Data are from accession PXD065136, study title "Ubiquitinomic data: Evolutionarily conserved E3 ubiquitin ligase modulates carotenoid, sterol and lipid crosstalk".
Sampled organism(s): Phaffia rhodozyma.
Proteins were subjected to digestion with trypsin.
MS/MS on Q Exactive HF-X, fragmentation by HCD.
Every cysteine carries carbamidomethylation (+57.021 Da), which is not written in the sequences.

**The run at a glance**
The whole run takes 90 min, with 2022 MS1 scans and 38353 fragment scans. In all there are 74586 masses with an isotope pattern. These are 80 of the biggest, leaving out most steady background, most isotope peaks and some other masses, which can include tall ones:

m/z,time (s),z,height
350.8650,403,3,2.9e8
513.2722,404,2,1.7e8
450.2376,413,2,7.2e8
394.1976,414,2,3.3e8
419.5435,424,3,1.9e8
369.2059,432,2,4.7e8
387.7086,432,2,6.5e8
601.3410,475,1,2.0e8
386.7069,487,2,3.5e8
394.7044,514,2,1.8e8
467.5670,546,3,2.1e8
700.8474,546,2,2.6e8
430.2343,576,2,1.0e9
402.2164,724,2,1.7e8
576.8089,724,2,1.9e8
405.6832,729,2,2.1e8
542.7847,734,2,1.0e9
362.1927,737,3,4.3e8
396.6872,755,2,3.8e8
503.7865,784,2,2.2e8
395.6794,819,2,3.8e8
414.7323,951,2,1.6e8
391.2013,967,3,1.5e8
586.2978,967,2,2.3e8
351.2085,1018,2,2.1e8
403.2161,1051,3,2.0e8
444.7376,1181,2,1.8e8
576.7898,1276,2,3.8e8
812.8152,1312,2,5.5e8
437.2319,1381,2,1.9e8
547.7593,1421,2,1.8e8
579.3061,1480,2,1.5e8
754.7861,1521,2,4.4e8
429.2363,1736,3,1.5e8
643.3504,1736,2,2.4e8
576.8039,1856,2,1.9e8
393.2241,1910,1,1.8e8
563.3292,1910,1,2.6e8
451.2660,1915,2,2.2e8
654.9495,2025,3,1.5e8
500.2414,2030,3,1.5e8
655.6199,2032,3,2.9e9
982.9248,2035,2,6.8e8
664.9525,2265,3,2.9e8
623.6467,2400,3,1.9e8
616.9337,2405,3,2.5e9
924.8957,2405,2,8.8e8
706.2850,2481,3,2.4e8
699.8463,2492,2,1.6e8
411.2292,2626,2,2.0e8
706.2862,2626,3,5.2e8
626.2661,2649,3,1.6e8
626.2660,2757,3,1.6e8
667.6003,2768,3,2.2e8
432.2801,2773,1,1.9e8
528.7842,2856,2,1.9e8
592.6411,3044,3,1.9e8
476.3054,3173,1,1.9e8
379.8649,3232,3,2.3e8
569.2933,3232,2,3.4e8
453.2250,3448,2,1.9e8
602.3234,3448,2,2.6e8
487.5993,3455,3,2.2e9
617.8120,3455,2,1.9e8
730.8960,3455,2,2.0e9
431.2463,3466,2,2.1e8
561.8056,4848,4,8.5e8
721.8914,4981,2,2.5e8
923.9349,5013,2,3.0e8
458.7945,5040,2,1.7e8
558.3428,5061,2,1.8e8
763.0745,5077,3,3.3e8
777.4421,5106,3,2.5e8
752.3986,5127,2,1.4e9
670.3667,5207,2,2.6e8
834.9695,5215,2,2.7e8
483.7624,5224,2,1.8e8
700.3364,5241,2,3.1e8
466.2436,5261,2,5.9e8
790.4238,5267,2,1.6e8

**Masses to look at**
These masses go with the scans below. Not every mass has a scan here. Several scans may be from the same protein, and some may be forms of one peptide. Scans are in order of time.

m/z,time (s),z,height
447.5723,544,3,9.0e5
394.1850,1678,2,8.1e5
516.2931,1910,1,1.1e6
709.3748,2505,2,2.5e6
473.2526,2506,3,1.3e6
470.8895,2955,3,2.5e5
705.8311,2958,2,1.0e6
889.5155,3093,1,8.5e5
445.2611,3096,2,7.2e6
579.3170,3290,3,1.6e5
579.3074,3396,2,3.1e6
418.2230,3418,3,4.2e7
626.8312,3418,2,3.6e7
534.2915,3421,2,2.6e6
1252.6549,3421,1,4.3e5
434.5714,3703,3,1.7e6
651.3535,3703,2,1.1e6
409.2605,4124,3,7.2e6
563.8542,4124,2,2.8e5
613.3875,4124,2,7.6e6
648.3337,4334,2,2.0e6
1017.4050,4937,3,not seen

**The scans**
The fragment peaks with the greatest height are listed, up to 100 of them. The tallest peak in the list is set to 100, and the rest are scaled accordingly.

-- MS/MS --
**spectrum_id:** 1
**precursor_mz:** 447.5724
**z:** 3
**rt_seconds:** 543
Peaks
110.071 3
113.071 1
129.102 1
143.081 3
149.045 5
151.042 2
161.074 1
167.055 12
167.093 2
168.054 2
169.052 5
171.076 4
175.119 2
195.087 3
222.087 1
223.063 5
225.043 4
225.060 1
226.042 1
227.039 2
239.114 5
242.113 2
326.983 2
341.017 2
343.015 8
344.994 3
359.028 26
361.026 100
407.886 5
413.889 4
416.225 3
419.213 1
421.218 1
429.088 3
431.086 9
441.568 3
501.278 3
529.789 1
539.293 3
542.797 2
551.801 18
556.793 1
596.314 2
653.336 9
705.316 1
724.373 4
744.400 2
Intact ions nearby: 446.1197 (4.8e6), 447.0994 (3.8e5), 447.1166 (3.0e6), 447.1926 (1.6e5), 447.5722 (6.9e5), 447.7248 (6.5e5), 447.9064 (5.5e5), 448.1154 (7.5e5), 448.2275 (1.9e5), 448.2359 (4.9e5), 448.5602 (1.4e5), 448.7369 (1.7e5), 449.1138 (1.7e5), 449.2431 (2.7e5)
Peaks accounted for: {"175.119": "y(1)", "744.400": "y(7)", "501.278": "y(9)++", "551.801": "y(10)++", "413.889": "y(11)+++", "239.114": "b(2)", "542.797": "y(10)-H2O++", "441.568": "precursor-H2O+++", "110.071": "Imm-H"}
Candidate: THTTRPNSALSR
How sure: leaning, 80%

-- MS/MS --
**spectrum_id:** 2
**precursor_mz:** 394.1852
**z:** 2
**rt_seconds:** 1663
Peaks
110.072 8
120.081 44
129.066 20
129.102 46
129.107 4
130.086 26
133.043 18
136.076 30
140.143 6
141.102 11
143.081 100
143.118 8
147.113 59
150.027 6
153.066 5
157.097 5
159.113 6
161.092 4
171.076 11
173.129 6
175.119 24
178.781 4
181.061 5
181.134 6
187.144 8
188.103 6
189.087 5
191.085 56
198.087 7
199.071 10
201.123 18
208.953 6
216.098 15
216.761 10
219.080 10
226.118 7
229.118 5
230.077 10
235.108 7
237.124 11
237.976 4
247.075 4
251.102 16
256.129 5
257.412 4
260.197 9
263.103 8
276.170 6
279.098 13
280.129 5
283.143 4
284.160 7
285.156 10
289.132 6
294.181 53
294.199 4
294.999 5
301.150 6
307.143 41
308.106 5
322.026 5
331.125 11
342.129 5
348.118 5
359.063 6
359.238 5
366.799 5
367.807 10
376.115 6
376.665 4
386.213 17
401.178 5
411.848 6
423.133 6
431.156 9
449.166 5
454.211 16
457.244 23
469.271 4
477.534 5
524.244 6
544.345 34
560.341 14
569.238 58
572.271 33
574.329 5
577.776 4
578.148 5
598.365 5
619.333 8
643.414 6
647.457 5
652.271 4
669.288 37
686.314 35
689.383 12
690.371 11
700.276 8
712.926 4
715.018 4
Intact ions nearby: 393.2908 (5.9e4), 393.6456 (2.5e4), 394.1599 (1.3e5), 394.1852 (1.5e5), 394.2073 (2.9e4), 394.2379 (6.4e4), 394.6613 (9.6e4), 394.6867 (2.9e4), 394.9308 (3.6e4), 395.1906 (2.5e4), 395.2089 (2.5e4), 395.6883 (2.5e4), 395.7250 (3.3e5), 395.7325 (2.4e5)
Peaks accounted for: none made
Candidate: unknown

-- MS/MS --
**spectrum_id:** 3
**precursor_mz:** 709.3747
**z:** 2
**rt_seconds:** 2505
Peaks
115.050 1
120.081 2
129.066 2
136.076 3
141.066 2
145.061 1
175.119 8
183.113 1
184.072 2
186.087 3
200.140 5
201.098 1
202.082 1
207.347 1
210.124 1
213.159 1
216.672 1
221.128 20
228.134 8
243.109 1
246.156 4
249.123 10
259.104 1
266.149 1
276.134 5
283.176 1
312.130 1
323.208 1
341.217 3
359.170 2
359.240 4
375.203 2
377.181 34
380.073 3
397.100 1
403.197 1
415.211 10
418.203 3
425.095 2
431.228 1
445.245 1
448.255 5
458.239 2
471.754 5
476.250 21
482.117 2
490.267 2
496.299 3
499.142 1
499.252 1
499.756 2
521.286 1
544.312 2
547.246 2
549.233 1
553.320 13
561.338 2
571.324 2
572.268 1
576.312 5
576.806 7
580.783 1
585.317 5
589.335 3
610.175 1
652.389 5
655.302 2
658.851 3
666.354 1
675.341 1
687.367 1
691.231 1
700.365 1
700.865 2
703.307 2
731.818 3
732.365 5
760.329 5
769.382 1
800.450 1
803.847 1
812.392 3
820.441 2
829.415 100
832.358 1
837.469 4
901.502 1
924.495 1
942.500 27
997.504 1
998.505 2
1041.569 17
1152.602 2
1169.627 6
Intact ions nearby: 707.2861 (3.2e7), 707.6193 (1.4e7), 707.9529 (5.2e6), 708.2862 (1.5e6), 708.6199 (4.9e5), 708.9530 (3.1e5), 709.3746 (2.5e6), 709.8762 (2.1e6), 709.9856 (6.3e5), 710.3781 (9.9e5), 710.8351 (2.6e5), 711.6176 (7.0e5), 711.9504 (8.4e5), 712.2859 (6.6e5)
Peaks accounted for: {"175.119": "y(1)", "418.203": "y(3)", "547.246": "y(4)", "675.341": "y(5)", "732.365": "y(6)", "829.415": "y(7)", "415.211": "y(7)++", "942.500": "y(8)", "471.754": "y(8)++", "1041.569": "y(9)", "521.286": "y(9)++", "1169.627": "y(10)", "585.317": "y(10)++", "658.851": "y(11)++", "249.123": "b(2)", "377.181": "b(3)", "476.250": "b(4)", "589.335": "b(5)", "812.392": "y(7)-NH3", "924.495": "y(8)-H2O", "1152.602": "y(10)-NH3", "576.312": "y(10)-H2O++", "576.806": "y(10)-NH3++", "359.170": "b(3)-H2O", "458.239": "b(4)-H2O", "571.324": "b(5)-H2O", "221.128": "a(2)", "448.255": "a(4)", "561.338": "a(5)", "700.365": "precursor-H2O++", "700.865": "precursor-NH3++", "200.140": "int QV-CO", "213.159": "int VL", "228.134": "int QV", "276.134": "int FQ", "283.176": "int PGK", "341.217": "int QVL", "375.203": "int FQV", "655.302": "int PGKENE", "120.081": "Imm-F"}
Candidate: TFQVLPGKENER
How sure: confident, 99%

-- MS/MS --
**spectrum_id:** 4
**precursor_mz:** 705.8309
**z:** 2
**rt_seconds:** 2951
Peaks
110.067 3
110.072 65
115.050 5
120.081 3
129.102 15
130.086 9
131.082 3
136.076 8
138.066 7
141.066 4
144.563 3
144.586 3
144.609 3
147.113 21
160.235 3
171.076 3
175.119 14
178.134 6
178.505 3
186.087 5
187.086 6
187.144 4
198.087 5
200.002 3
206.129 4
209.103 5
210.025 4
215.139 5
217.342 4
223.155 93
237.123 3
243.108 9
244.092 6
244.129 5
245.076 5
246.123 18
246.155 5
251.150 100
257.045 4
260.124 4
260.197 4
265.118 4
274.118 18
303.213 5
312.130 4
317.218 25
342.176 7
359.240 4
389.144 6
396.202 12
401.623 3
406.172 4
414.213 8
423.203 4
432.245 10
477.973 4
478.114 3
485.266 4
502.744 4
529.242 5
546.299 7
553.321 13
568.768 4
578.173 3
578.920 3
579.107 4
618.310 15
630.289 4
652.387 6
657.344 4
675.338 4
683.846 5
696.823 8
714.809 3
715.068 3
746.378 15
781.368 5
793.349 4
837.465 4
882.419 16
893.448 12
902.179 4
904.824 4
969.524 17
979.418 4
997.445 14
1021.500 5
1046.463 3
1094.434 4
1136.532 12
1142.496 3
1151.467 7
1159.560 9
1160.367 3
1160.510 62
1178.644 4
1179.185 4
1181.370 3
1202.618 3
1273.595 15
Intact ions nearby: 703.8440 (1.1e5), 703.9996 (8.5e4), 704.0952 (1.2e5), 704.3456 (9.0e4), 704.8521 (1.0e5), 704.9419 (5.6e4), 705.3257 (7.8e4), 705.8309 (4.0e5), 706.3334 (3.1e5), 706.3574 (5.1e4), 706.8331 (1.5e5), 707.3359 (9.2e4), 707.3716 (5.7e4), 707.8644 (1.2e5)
Peaks accounted for: {"147.113": "y(1)", "260.197": "y(2)", "317.218": "y(3)", "432.245": "y(4)", "618.310": "y(6)", "781.368": "y(7)", "882.419": "y(8)", "997.445": "y(9)", "1160.510": "y(10)", "1273.595": "y(11)", "251.150": "b(2)", "414.213": "b(3)", "529.242": "b(4)", "630.289": "b(5)", "793.349": "b(6)", "979.418": "b(8)", "1094.434": "b(9)", "1151.467": "b(10)", "129.102": "y(1)-H2O", "130.086": "y(1)-NH3", "1142.496": "y(10)-H2O", "396.202": "b(3)-H2O", "223.155": "a(2)", "696.823": "precursor-H2O++", "237.123": "int TY-CO", "245.076": "int ED", "265.118": "int TY", "110.072": "Imm-H", "136.076": "Imm-Y"}
Candidate: HLYDTYGEDGLK
How sure: confident, 99%

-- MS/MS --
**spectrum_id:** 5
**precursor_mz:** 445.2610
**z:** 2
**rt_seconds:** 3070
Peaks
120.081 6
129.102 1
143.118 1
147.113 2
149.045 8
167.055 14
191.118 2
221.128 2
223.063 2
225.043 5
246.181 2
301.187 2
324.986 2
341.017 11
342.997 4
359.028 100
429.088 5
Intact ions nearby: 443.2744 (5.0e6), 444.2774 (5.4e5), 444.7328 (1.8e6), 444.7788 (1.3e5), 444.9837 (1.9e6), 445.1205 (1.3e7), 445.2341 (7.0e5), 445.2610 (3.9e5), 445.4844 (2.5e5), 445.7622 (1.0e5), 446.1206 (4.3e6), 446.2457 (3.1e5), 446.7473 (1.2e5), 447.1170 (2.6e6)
Peaks accounted for: none made
Candidate: none found

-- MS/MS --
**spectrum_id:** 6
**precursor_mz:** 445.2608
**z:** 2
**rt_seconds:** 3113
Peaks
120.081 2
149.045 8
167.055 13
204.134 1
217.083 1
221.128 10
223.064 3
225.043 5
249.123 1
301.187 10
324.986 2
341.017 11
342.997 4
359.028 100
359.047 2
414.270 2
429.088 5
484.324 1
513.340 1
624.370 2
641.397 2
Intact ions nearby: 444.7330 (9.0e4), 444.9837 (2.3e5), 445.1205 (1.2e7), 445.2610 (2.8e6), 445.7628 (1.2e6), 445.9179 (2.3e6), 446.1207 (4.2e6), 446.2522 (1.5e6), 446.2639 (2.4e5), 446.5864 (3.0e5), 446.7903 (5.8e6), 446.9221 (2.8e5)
Against scan 3, the neutral mass is about 528.23 Da lighter. The peaks in common include that scan's b(2). Shifted by that mass: that scan's y(6) to 204.134 (y(2) here), y(7) to 301.187 (y(3) here), y(8) to 414.270 (y(4) here), y(9) to 513.340 (y(5) here), y(10) to 641.397 (y(6) here).
Peaks accounted for: {"204.134": "y(2)", "301.187": "y(3)", "414.270": "y(4)", "513.340": "y(5)", "641.397": "y(6)", "249.123": "b(2)", "624.370": "y(6)-NH3", "221.128": "a(2)", "120.081": "Imm-F"}
Candidate: TFQVLPGK
How sure: fairly confident, 95%

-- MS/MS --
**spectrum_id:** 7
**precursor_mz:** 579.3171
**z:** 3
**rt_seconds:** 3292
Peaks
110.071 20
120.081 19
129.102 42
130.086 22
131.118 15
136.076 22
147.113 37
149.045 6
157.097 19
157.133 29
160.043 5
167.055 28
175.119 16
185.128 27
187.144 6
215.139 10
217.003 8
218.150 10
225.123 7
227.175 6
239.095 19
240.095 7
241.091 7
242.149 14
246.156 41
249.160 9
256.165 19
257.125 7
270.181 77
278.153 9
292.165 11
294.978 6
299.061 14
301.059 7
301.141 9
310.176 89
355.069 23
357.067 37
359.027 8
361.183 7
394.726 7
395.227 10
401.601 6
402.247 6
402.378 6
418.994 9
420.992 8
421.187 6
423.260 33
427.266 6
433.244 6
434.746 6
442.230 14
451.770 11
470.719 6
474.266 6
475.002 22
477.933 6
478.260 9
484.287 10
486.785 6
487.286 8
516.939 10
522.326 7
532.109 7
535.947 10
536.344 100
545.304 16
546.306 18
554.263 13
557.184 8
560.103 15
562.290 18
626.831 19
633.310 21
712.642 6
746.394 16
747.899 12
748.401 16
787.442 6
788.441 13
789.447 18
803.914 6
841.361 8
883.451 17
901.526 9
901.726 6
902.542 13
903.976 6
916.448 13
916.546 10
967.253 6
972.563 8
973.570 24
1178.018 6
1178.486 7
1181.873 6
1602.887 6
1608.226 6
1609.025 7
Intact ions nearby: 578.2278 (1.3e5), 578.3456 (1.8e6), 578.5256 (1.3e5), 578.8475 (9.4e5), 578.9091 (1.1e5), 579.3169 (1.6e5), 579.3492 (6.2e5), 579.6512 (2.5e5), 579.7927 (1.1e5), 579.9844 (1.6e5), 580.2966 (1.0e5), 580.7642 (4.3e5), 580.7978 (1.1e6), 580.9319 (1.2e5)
Peaks accounted for: {"175.119": "y(1)", "633.310": "y(5)", "746.394": "y(6)", "883.451": "y(7)", "442.230": "y(7)++", "626.831": "y(11)++", "747.899": "y(12)++", "242.149": "b(2)", "484.287": "b(3)", "225.123": "b(2)-NH3", "110.071": "Imm-H", "748.401": "y(12)++ isotope"}
Candidate: LQK[GG]GQAIHINWTGR
How sure: fairly confident, 85%

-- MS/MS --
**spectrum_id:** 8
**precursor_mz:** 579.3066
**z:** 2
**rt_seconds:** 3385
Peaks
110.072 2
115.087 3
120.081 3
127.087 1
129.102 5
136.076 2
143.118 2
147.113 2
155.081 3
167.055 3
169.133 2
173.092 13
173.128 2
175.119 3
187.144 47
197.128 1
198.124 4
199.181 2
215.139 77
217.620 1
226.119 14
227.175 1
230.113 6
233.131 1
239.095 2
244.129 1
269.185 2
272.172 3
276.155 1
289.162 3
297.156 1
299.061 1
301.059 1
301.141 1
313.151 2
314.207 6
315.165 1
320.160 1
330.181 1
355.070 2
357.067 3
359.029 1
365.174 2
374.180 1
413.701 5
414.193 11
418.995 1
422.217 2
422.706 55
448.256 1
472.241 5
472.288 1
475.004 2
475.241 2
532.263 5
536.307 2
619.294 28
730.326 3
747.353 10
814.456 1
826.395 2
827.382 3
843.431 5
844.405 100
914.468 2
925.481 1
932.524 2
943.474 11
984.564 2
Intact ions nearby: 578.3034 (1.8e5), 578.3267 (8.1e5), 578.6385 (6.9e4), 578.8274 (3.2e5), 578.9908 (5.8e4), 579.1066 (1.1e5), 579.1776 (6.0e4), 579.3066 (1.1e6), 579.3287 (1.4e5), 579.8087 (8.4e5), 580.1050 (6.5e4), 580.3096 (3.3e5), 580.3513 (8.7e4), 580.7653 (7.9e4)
Peaks accounted for: {"175.119": "y(1)", "289.162": "y(3)", "475.241": "y(4)", "532.263": "y(5)", "619.294": "y(6)", "747.353": "y(7)", "374.180": "y(7)++", "844.405": "y(8)", "422.706": "y(8)++", "943.474": "y(9)", "472.241": "y(9)++", "215.139": "b(2)", "314.207": "b(3)", "730.326": "y(7)-NH3", "365.174": "y(7)-H2O++", "826.395": "y(8)-H2O", "827.382": "y(8)-NH3", "413.701": "y(8)-H2O++", "414.193": "y(8)-NH3++", "197.128": "b(2)-H2O", "187.144": "a(2)", "198.124": "int PQ-CO", "226.119": "int PQ", "313.151": "int PQS"}
Candidate: TLVPQSGWGGR
How sure: confident, 99%

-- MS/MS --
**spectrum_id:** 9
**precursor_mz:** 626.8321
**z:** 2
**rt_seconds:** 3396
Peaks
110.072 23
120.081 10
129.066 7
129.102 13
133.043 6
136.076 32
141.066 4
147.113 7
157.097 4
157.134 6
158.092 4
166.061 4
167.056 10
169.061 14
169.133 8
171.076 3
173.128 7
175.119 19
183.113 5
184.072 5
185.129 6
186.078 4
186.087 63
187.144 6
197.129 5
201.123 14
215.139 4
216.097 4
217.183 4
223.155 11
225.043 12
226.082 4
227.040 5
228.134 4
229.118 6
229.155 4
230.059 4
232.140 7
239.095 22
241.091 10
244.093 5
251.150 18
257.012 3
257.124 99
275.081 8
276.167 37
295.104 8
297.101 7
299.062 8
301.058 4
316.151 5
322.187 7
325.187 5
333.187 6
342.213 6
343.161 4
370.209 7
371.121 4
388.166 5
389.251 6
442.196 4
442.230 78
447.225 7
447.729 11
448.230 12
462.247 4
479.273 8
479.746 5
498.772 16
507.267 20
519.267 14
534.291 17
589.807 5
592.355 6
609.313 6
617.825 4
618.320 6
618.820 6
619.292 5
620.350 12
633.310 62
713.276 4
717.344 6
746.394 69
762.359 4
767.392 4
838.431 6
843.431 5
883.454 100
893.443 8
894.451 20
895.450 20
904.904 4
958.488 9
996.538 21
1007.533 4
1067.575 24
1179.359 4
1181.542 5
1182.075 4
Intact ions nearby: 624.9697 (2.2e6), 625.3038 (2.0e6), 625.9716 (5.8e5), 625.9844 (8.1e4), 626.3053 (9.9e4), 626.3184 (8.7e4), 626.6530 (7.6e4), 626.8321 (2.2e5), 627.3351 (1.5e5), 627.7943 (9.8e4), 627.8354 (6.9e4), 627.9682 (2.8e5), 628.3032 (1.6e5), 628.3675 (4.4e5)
Relative to scan 7, this peptide measures about 483.28 Da lighter. Recurring here: that scan's y(1), y(5), y(6), y(7) and y(7)++.
Peaks accounted for: {"175.119": "y(1)", "232.140": "y(2)", "333.187": "y(3)", "519.267": "y(4)", "633.310": "y(5)", "746.394": "y(6)", "883.454": "y(7)", "442.230": "y(7)++", "996.538": "y(8)", "498.772": "y(8)++", "1067.575": "y(9)", "534.291": "y(9)++", "186.087": "b(2)", "257.124": "b(3)", "370.209": "b(4)", "507.267": "b(5)", "620.350": "b(6)", "589.807": "y(10)-NH3++", "169.061": "b(2)-NH3", "158.092": "a(2)", "342.213": "a(4)", "479.273": "a(5)", "592.355": "a(6)", "617.825": "precursor-H2O++", "618.320": "precursor-NH3++", "157.134": "int AI-CO", "185.129": "int AI", "223.155": "int IH-CO", "228.134": "int IN", "251.150": "int IH", "322.187": "int AIH", "110.072": "Imm-H", "618.820": "precursor-NH3++ isotope"}
Candidate: GQAIHINWTGR
How sure: confident, 99%

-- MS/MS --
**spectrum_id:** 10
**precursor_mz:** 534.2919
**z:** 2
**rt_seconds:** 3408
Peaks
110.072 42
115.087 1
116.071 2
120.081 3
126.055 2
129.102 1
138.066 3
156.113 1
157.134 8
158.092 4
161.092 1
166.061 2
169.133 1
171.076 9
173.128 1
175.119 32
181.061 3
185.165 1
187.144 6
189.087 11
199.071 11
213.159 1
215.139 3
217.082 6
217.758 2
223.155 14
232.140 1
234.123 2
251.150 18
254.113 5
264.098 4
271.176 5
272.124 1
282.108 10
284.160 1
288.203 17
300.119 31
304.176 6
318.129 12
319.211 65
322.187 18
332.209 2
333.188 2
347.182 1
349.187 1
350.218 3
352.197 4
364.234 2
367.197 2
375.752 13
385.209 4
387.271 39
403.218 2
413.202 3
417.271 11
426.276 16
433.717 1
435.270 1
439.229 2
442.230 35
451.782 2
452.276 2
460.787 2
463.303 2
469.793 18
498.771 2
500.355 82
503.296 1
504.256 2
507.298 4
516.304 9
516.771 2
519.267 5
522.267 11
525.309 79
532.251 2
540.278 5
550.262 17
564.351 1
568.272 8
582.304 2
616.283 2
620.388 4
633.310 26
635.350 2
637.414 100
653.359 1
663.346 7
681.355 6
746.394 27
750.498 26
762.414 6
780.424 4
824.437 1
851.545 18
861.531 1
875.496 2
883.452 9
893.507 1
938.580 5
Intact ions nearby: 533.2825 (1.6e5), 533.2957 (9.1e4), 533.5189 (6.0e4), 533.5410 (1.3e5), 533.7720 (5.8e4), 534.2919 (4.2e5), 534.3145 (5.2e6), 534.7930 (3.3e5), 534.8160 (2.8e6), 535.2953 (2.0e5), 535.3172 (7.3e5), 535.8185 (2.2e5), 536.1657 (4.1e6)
Relative to scan 9, this peptide measures about 185.08 Da lighter. Recurring here: that scan's y(2), y(3), y(4), y(5), y(6), y(7), y(7)++ and y(8)++. Moved by the same mass: scan 9's b(5) to 322.187 (b(3) here), b(6) to 435.270 (b(4) here).
Peaks accounted for: {"175.119": "y(1)", "232.140": "y(2)", "333.188": "y(3)", "519.267": "y(4)", "633.310": "y(5)", "746.394": "y(6)", "883.452": "y(7)", "442.230": "y(7)++", "498.771": "y(8)++", "322.187": "b(3)", "435.270": "b(4)", "158.092": "y(1)-NH3", "616.283": "y(5)-NH3", "433.717": "y(7)-NH3++", "304.176": "b(3)-H2O", "157.134": "a(2)", "364.234": "int IHI", "110.072": "Imm-H"}
Candidate: AIHINWTGR
How sure: confident, 99%

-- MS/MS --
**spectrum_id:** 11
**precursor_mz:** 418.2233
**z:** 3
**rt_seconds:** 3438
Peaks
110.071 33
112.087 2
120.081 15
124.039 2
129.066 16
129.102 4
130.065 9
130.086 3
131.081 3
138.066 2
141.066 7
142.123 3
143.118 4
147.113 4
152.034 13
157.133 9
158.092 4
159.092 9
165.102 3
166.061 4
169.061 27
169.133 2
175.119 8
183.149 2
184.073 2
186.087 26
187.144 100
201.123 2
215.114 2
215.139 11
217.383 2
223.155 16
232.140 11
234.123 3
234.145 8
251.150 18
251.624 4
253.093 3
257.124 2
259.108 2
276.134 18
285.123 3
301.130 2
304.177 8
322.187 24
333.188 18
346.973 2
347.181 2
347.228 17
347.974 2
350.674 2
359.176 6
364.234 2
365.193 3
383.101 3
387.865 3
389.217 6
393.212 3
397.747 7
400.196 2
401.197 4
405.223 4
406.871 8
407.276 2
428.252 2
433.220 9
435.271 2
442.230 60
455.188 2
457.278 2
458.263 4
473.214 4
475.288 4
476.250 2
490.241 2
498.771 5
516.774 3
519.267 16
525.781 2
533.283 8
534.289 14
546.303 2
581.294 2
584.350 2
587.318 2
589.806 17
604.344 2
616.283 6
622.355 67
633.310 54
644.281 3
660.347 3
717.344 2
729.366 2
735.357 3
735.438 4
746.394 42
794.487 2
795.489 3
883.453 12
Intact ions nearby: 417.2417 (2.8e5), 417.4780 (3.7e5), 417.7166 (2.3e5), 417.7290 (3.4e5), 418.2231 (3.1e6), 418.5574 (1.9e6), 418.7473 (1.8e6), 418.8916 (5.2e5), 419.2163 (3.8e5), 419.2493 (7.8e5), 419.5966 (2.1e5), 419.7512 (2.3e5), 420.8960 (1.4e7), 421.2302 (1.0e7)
The same neutral mass as scan 9, at another charge. Shared peaks include scan 9's y(3), y(4), y(5), y(6), y(7), y(7)++, y(8)++ and y(9)++.
Peaks accounted for: {"175.119": "y(1)", "232.140": "y(2)", "333.188": "y(3)", "519.267": "y(4)", "633.310": "y(5)", "746.394": "y(6)", "883.453": "y(7)", "442.230": "y(7)++", "498.771": "y(8)++", "534.289": "y(9)++", "186.087": "b(2)", "257.124": "b(3)", "215.114": "y(2)-NH3", "251.624": "y(4)-NH3++", "616.283": "y(5)-NH3", "729.366": "y(6)-NH3", "525.781": "y(9)-NH3++", "589.806": "y(10)-NH3++", "169.061": "b(2)-NH3", "490.241": "b(5)-NH3", "158.092": "a(2)", "223.155": "int IH-CO", "251.150": "int IH", "301.130": "int NW", "322.187": "int AIH", "364.234": "int IHI", "365.193": "int HIN", "435.271": "int AIHI", "110.071": "Imm-H", "112.087": "Imm-R-NH3", "159.092": "Imm-W"}
Candidate: GQAIHINWTGR
How sure: confident, 99%

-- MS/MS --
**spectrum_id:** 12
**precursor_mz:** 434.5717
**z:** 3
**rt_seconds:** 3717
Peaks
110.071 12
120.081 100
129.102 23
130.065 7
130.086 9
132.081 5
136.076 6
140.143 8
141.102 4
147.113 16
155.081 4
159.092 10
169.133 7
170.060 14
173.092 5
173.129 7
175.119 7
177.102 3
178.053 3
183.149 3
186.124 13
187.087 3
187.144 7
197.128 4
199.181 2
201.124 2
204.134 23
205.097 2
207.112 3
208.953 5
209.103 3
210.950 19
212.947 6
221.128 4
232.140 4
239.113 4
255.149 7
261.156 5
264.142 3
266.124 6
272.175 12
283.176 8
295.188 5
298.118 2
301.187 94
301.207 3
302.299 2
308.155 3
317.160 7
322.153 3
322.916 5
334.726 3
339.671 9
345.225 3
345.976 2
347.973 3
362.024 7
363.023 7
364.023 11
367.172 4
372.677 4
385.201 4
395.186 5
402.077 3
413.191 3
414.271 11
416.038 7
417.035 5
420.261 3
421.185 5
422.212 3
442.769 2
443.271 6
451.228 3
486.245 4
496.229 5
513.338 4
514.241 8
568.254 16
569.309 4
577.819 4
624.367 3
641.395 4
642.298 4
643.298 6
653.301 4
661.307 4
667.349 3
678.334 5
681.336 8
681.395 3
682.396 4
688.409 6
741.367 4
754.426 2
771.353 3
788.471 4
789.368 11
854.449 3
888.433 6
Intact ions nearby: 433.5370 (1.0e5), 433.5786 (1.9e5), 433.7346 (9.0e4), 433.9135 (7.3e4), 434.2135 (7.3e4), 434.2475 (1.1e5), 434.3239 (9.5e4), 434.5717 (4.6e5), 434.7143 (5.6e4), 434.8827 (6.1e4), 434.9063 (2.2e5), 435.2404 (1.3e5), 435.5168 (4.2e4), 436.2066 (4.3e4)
Relative to scan 6, the neutral mass is about 412.19 Da heavier. Recurring here: scan 6's y(2), y(3), y(4), y(5) and y(6). Shifted by that mass: that scan's b(2) to 661.307 (b(6) here).
Peaks accounted for: {"147.113": "y(1)", "204.134": "y(2)", "301.187": "y(3)", "414.271": "y(4)", "513.338": "y(5)", "641.395": "y(6)", "788.471": "y(7)", "577.819": "y(11)++", "205.097": "b(2)", "413.191": "b(4)", "514.241": "b(5)", "661.307": "b(6)", "789.368": "b(7)", "395.186": "b(7)++", "888.433": "b(8)", "129.102": "y(1)-H2O", "130.086": "y(1)-NH3", "186.124": "y(2)-H2O", "283.176": "y(3)-H2O", "624.367": "y(6)-NH3", "569.309": "y(11)-NH3++", "187.087": "b(2)-H2O", "496.229": "b(5)-H2O", "643.298": "b(6)-H2O", "322.153": "b(6)-H2O++", "771.353": "b(7)-H2O", "177.102": "a(2)", "486.245": "a(5)", "155.081": "int PG", "209.103": "int AH", "239.113": "int HT", "266.124": "int GAH", "367.172": "int GAHT", "110.071": "Imm-H", "120.081": "Imm-F"}
Candidate: FGAHTFQVLPGK
How sure: confident, 99%

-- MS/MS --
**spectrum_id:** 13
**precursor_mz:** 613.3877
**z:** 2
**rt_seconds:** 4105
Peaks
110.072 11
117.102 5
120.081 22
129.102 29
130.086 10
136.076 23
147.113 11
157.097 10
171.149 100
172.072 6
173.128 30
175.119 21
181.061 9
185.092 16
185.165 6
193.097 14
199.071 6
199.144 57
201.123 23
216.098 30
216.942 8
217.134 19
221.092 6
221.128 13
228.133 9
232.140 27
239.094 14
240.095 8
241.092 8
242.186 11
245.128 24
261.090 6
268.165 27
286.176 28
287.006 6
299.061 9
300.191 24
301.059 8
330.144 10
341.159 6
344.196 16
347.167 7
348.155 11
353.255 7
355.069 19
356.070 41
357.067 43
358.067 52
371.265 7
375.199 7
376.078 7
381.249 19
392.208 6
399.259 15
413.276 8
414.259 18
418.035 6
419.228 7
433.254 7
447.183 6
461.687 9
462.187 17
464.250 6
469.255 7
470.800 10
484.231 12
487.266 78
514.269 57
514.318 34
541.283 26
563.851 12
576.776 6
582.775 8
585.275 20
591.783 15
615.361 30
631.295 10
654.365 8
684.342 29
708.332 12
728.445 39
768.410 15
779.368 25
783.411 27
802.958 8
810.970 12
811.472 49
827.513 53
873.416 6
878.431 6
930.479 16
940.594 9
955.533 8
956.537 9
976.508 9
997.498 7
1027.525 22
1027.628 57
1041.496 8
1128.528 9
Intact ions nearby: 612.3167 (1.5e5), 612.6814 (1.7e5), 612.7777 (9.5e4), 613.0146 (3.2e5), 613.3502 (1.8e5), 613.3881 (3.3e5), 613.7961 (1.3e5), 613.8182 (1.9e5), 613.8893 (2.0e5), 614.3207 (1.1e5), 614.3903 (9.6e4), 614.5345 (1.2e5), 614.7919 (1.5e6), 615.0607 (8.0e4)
Peaks accounted for: {"147.113": "y(1)", "487.266": "y(4)", "615.361": "y(5)", "728.445": "y(6)", "827.513": "y(7)", "414.259": "y(7)++", "940.594": "y(8)", "470.800": "y(8)++", "1027.628": "y(9)", "514.318": "y(9)++", "563.851": "y(10)++", "199.144": "b(2)", "286.176": "b(3)", "399.259": "b(4)", "129.102": "y(1)-H2O", "130.086": "y(1)-NH3", "469.255": "y(4)-H2O", "268.165": "b(3)-H2O", "381.249": "b(4)-H2O", "171.149": "a(2)", "371.265": "a(4)", "300.191": "int VSI", "341.159": "int PGW", "413.276": "int SIVI"}
Candidate: VVSIVIKPGWK
How sure: confident, 99%
Looks chimeric with: SQYLRPPLINIGTHAR (3+), giving y(1) 175.119, b(2) 216.098, y(5) 541.283, y(6) 654.365, y(7) 768.410, b(8) 955.533

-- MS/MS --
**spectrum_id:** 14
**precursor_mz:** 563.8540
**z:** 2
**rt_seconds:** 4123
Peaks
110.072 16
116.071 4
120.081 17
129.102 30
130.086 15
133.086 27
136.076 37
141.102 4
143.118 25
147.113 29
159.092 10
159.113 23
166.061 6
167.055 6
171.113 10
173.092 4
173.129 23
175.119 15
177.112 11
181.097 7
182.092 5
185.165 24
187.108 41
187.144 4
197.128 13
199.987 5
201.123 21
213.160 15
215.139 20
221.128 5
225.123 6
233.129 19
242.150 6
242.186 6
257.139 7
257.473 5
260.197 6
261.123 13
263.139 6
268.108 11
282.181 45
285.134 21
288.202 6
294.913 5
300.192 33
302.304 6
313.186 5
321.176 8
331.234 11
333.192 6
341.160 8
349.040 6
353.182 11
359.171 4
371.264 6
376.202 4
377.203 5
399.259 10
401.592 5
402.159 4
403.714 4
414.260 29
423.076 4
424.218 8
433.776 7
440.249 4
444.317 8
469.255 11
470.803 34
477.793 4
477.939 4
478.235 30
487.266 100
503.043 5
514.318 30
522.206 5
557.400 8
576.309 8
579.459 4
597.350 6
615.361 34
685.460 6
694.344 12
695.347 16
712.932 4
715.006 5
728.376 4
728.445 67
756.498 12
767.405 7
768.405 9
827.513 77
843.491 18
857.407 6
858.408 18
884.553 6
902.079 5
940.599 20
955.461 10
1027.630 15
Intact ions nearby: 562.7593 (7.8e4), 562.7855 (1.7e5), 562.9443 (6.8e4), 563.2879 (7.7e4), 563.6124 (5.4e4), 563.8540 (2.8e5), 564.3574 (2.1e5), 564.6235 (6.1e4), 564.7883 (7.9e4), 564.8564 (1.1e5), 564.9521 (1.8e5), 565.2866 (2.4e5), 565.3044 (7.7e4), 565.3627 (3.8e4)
Relative to scan 13, the neutral mass is about 99.07 Da lighter. The two peak together, so the shorter may have broken off the longer in the ion source. The peaks in common include that scan's y(5), y(6), y(7), y(7)++, y(8), y(8)++, y(9) and y(9)++. Moved by the same mass: that scan's b(3) to 187.108 (b(2) here), b(4) to 300.192 (b(3) here).
Peaks accounted for: {"147.113": "y(1)", "333.192": "y(2)", "487.266": "y(4)", "615.361": "y(5)", "728.445": "y(6)", "827.513": "y(7)", "414.260": "y(7)++", "940.599": "y(8)", "470.803": "y(8)++", "1027.630": "y(9)", "514.318": "y(9)++", "187.108": "b(2)", "300.192": "b(3)", "399.259": "b(4)", "129.102": "y(1)-H2O", "130.086": "y(1)-NH3", "469.255": "y(4)-H2O", "282.181": "b(3)-H2O", "159.113": "a(2)", "371.264": "a(4)", "173.129": "int SI-CO", "185.165": "int IV-CO", "201.123": "int SI", "213.160": "int IV", "242.186": "int IK", "341.160": "int PGW", "159.092": "Imm-W"}
Candidate: VSIVIKPGWK
How sure: confident, 99%

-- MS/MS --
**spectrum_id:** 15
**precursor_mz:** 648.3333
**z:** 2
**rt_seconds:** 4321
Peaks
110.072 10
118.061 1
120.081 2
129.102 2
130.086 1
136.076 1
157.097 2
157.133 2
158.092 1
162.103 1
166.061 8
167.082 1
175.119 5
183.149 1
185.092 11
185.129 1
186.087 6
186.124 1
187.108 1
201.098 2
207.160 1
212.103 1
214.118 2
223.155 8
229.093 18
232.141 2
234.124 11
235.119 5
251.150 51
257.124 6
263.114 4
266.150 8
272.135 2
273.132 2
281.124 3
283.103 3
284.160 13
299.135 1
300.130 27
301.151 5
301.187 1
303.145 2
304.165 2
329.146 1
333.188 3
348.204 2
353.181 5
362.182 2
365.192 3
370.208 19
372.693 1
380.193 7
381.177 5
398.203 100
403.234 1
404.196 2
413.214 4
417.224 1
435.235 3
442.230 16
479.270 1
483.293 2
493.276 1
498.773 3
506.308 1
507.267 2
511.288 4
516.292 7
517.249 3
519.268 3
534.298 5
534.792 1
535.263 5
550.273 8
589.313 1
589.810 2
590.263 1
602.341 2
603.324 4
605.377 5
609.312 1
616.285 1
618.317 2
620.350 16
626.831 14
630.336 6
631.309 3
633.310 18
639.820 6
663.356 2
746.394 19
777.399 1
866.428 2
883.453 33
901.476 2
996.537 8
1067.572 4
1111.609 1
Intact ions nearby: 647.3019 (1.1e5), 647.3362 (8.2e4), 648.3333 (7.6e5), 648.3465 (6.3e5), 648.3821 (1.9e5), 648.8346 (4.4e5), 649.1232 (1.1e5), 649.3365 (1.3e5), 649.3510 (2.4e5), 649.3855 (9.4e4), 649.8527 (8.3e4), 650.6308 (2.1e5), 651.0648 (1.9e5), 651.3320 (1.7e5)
Compared with scan 9, the neutral mass is about 43.00 Da heavier. Recurring here: scan 9's y(4), y(5), y(6), y(7), y(7)++, y(8), y(8)++ and y(9). Shifted by that mass: that scan's b(2) to 229.093, b(3) to 300.130, b(4) to 413.214, b(5) to 550.273, b(6) to 663.356.
Peaks accounted for: {"175.119": "y(1)", "232.141": "y(2)", "333.188": "y(3)", "519.268": "y(4)", "633.310": "y(5)", "746.394": "y(6)", "883.453": "y(7)", "442.230": "y(7)++", "996.537": "y(8)", "498.773": "y(8)++", "1067.572": "y(9)", "229.093": "b(2)", "300.130": "b(3)", "413.214": "b(4)", "550.273": "b(5)", "663.356": "b(6)", "777.399": "b(7)", "158.092": "y(1)-NH3", "616.285": "y(5)-NH3", "866.428": "y(7)-NH3", "589.313": "y(10)-H2O++", "589.810": "y(10)-NH3++", "283.103": "b(3)-NH3", "201.098": "a(2)", "272.135": "a(3)", "639.820": "precursor-NH3++", "365.192": "int HIN", "110.072": "Imm-H"}
Candidate: [Carbamyl]-GQAIHINWTGR
How sure: fairly confident, 85%

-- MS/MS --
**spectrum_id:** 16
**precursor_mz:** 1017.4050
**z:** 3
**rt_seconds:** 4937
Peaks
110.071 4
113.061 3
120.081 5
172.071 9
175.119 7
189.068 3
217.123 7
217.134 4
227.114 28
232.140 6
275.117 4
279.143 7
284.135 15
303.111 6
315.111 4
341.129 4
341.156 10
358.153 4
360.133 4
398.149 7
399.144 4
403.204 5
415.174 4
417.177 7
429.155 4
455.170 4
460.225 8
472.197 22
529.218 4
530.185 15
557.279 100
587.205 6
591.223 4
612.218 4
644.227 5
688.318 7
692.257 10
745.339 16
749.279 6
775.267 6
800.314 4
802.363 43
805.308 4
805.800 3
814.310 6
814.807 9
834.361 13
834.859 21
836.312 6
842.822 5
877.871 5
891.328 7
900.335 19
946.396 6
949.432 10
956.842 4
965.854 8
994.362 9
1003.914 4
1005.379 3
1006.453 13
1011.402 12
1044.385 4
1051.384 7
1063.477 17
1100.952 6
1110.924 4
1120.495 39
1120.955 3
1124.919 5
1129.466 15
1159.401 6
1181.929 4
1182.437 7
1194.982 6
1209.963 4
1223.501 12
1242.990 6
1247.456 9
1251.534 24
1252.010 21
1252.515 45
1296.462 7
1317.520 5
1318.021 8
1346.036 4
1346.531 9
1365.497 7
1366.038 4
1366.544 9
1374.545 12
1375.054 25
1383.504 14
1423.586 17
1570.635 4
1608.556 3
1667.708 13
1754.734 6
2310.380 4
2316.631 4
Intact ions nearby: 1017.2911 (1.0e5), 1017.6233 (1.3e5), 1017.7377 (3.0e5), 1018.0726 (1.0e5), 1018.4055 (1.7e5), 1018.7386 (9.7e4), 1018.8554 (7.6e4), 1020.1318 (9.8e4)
Peaks accounted for: {"175.119": "y(1)", "232.140": "y(2)", "403.204": "y(5)", "460.225": "y(6)", "557.279": "y(7)", "279.143": "y(7)++", "688.318": "y(8)", "745.339": "y(9)", "802.363": "y(10)", "949.432": "y(11)", "1006.453": "y(12)", "1063.477": "y(13)", "1120.495": "y(14)", "1251.534": "y(15)", "1366.544": "y(16)", "1423.586": "y(17)", "1570.635": "y(18)", "1667.708": "y(19)", "834.361": "y(19)++", "1754.734": "y(20)", "877.871": "y(20)++", "946.396": "y(21)++", "1003.914": "y(22)++", "1100.952": "y(24)++", "1129.466": "y(25)++", "1194.982": "y(26)++", "1223.501": "y(27)++", "1252.010": "y(28)++", "1317.520": "y(29)++", "1346.036": "y(30)++", "1374.545": "y(31)++", "172.071": "b(3)", "303.111": "b(4)", "360.133": "b(5)", "1044.385": "b(13)", "1159.401": "b(14)", "1296.462": "b(15)", "1383.504": "b(16)", "692.257": "b(16)++", "814.310": "b(18)++", "842.822": "b(19)++", "900.335": "b(20)++", "965.854": "b(21)++", "994.362": "b(22)++", "1051.384": "b(24)++", "1124.919": "b(25)++", "1181.929": "b(27)++", "1247.456": "b(28)++", "1120.955": "y(25)-NH3++", "1242.990": "y(28)-H2O++", "1366.038": "y(31)-NH3++", "399.144": "b(6)-H2O", "530.185": "b(7)-H2O", "587.205": "b(8)-H2O", "644.227": "b(9)-H2O", "775.267": "b(10)-H2O", "1365.497": "b(16)-H2O", "805.308": "b(18)-H2O++", "891.328": "b(20)-H2O++", "956.842": "b(21)-H2O++", "275.117": "a(4)", "1011.402": "precursor-H2O+++", "189.068": "int GM", "417.177": "int PFGD", "110.071": "Imm-H", "120.081": "Imm-F", "814.807": "b(18)++ isotope", "834.859": "y(19)++ isotope", "1182.437": "b(27)++ isotope", "1252.515": "y(28)++ isotope", "1318.021": "y(29)++ isotope", "1346.531": "y(30)++ isotope", "1375.054": "y(31)++ isotope"}
Candidate: GGGMGGMGGMGGHDHSPFGDMGGGFGGMPGGGGGR
How sure: confident, 99%

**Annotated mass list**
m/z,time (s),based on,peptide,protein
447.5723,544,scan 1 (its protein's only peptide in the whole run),THTTRPNSALSR (uncertain),"WD40/YVTN repeat-like-containing domain (A0A0F7SGP2), if the peptide is right (rests on one peptide)"
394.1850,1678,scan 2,no label,-
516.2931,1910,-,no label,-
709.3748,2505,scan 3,TFQVLPGKENER,"6-phosphogluconate dehydrogenase, decarboxylating (A0A0F7SL06)"
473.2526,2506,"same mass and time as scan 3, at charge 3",TFQVLPGKENER,"6-phosphogluconate dehydrogenase, decarboxylating (A0A0F7SL06)"
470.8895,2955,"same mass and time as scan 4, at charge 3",HLYDTYGEDGLK,Molecular chaperone (DnaJ superfamily) (A0A0F7SNK9)
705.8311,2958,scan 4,HLYDTYGEDGLK,Molecular chaperone (DnaJ superfamily) (A0A0F7SNK9)
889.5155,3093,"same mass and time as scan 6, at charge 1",TFQVLPGK,"6-phosphogluconate dehydrogenase, decarboxylating (A0A0F7SL06)"
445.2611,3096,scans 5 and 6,TFQVLPGK,"6-phosphogluconate dehydrogenase, decarboxylating (A0A0F7SL06)"
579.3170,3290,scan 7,LQK[GG]GQAIHINWTGR,"6-phosphogluconate dehydrogenase, decarboxylating (A0A0F7SL06)"
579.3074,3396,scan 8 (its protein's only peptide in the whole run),TLVPQSGWGGR,Probable 26S proteasome regulatory subunit p27 (A0A0F7SP01) (rests on one peptide)
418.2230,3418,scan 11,GQAIHINWTGR,"6-phosphogluconate dehydrogenase, decarboxylating (A0A0F7SL06)"
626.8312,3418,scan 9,GQAIHINWTGR,"6-phosphogluconate dehydrogenase, decarboxylating (A0A0F7SL06)"
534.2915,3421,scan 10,AIHINWTGR,"6-phosphogluconate dehydrogenase, decarboxylating (A0A0F7SL06)"
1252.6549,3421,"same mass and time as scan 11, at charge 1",GQAIHINWTGR,"6-phosphogluconate dehydrogenase, decarboxylating (A0A0F7SL06)"
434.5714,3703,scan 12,FGAHTFQVLPGK,"6-phosphogluconate dehydrogenase, decarboxylating (A0A0F7SL06)"
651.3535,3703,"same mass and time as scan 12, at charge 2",FGAHTFQVLPGK,"6-phosphogluconate dehydrogenase, decarboxylating (A0A0F7SL06)"
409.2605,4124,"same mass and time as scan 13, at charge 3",VVSIVIKPGWK,Molecular chaperone (DnaJ superfamily) (A0A0F7SNK9)
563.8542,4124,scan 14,VSIVIKPGWK,Molecular chaperone (DnaJ superfamily) (A0A0F7SNK9)
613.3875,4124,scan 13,VVSIVIKPGWK,Molecular chaperone (DnaJ superfamily) (A0A0F7SNK9)
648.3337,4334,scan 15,[Carbamyl]-GQAIHINWTGR,"6-phosphogluconate dehydrogenase, decarboxylating (A0A0F7SL06)"
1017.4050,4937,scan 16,GGGMGGMGGMGGHDHSPFGDMGGGFGGMPGGGGGR,Molecular chaperone (DnaJ superfamily) (A0A0F7SNK9)

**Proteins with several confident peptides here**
- Scans 3, 6, 7, 9, 10, 11, 12 and 15: 6 peptides of 6-phosphogluconate dehydrogenase, decarboxylating (A0A0F7SL06, Phaffia rhodozyma). These scans cover residues 452-481 of its 492 residues.
- Scans 4, 13, 14 and 16: 4 peptides of Molecular chaperone (DnaJ superfamily) (A0A0F7SNK9, Phaffia rhodozyma). These scans cover residues 65-76, 120-154 and 202-212 of its 344 residues.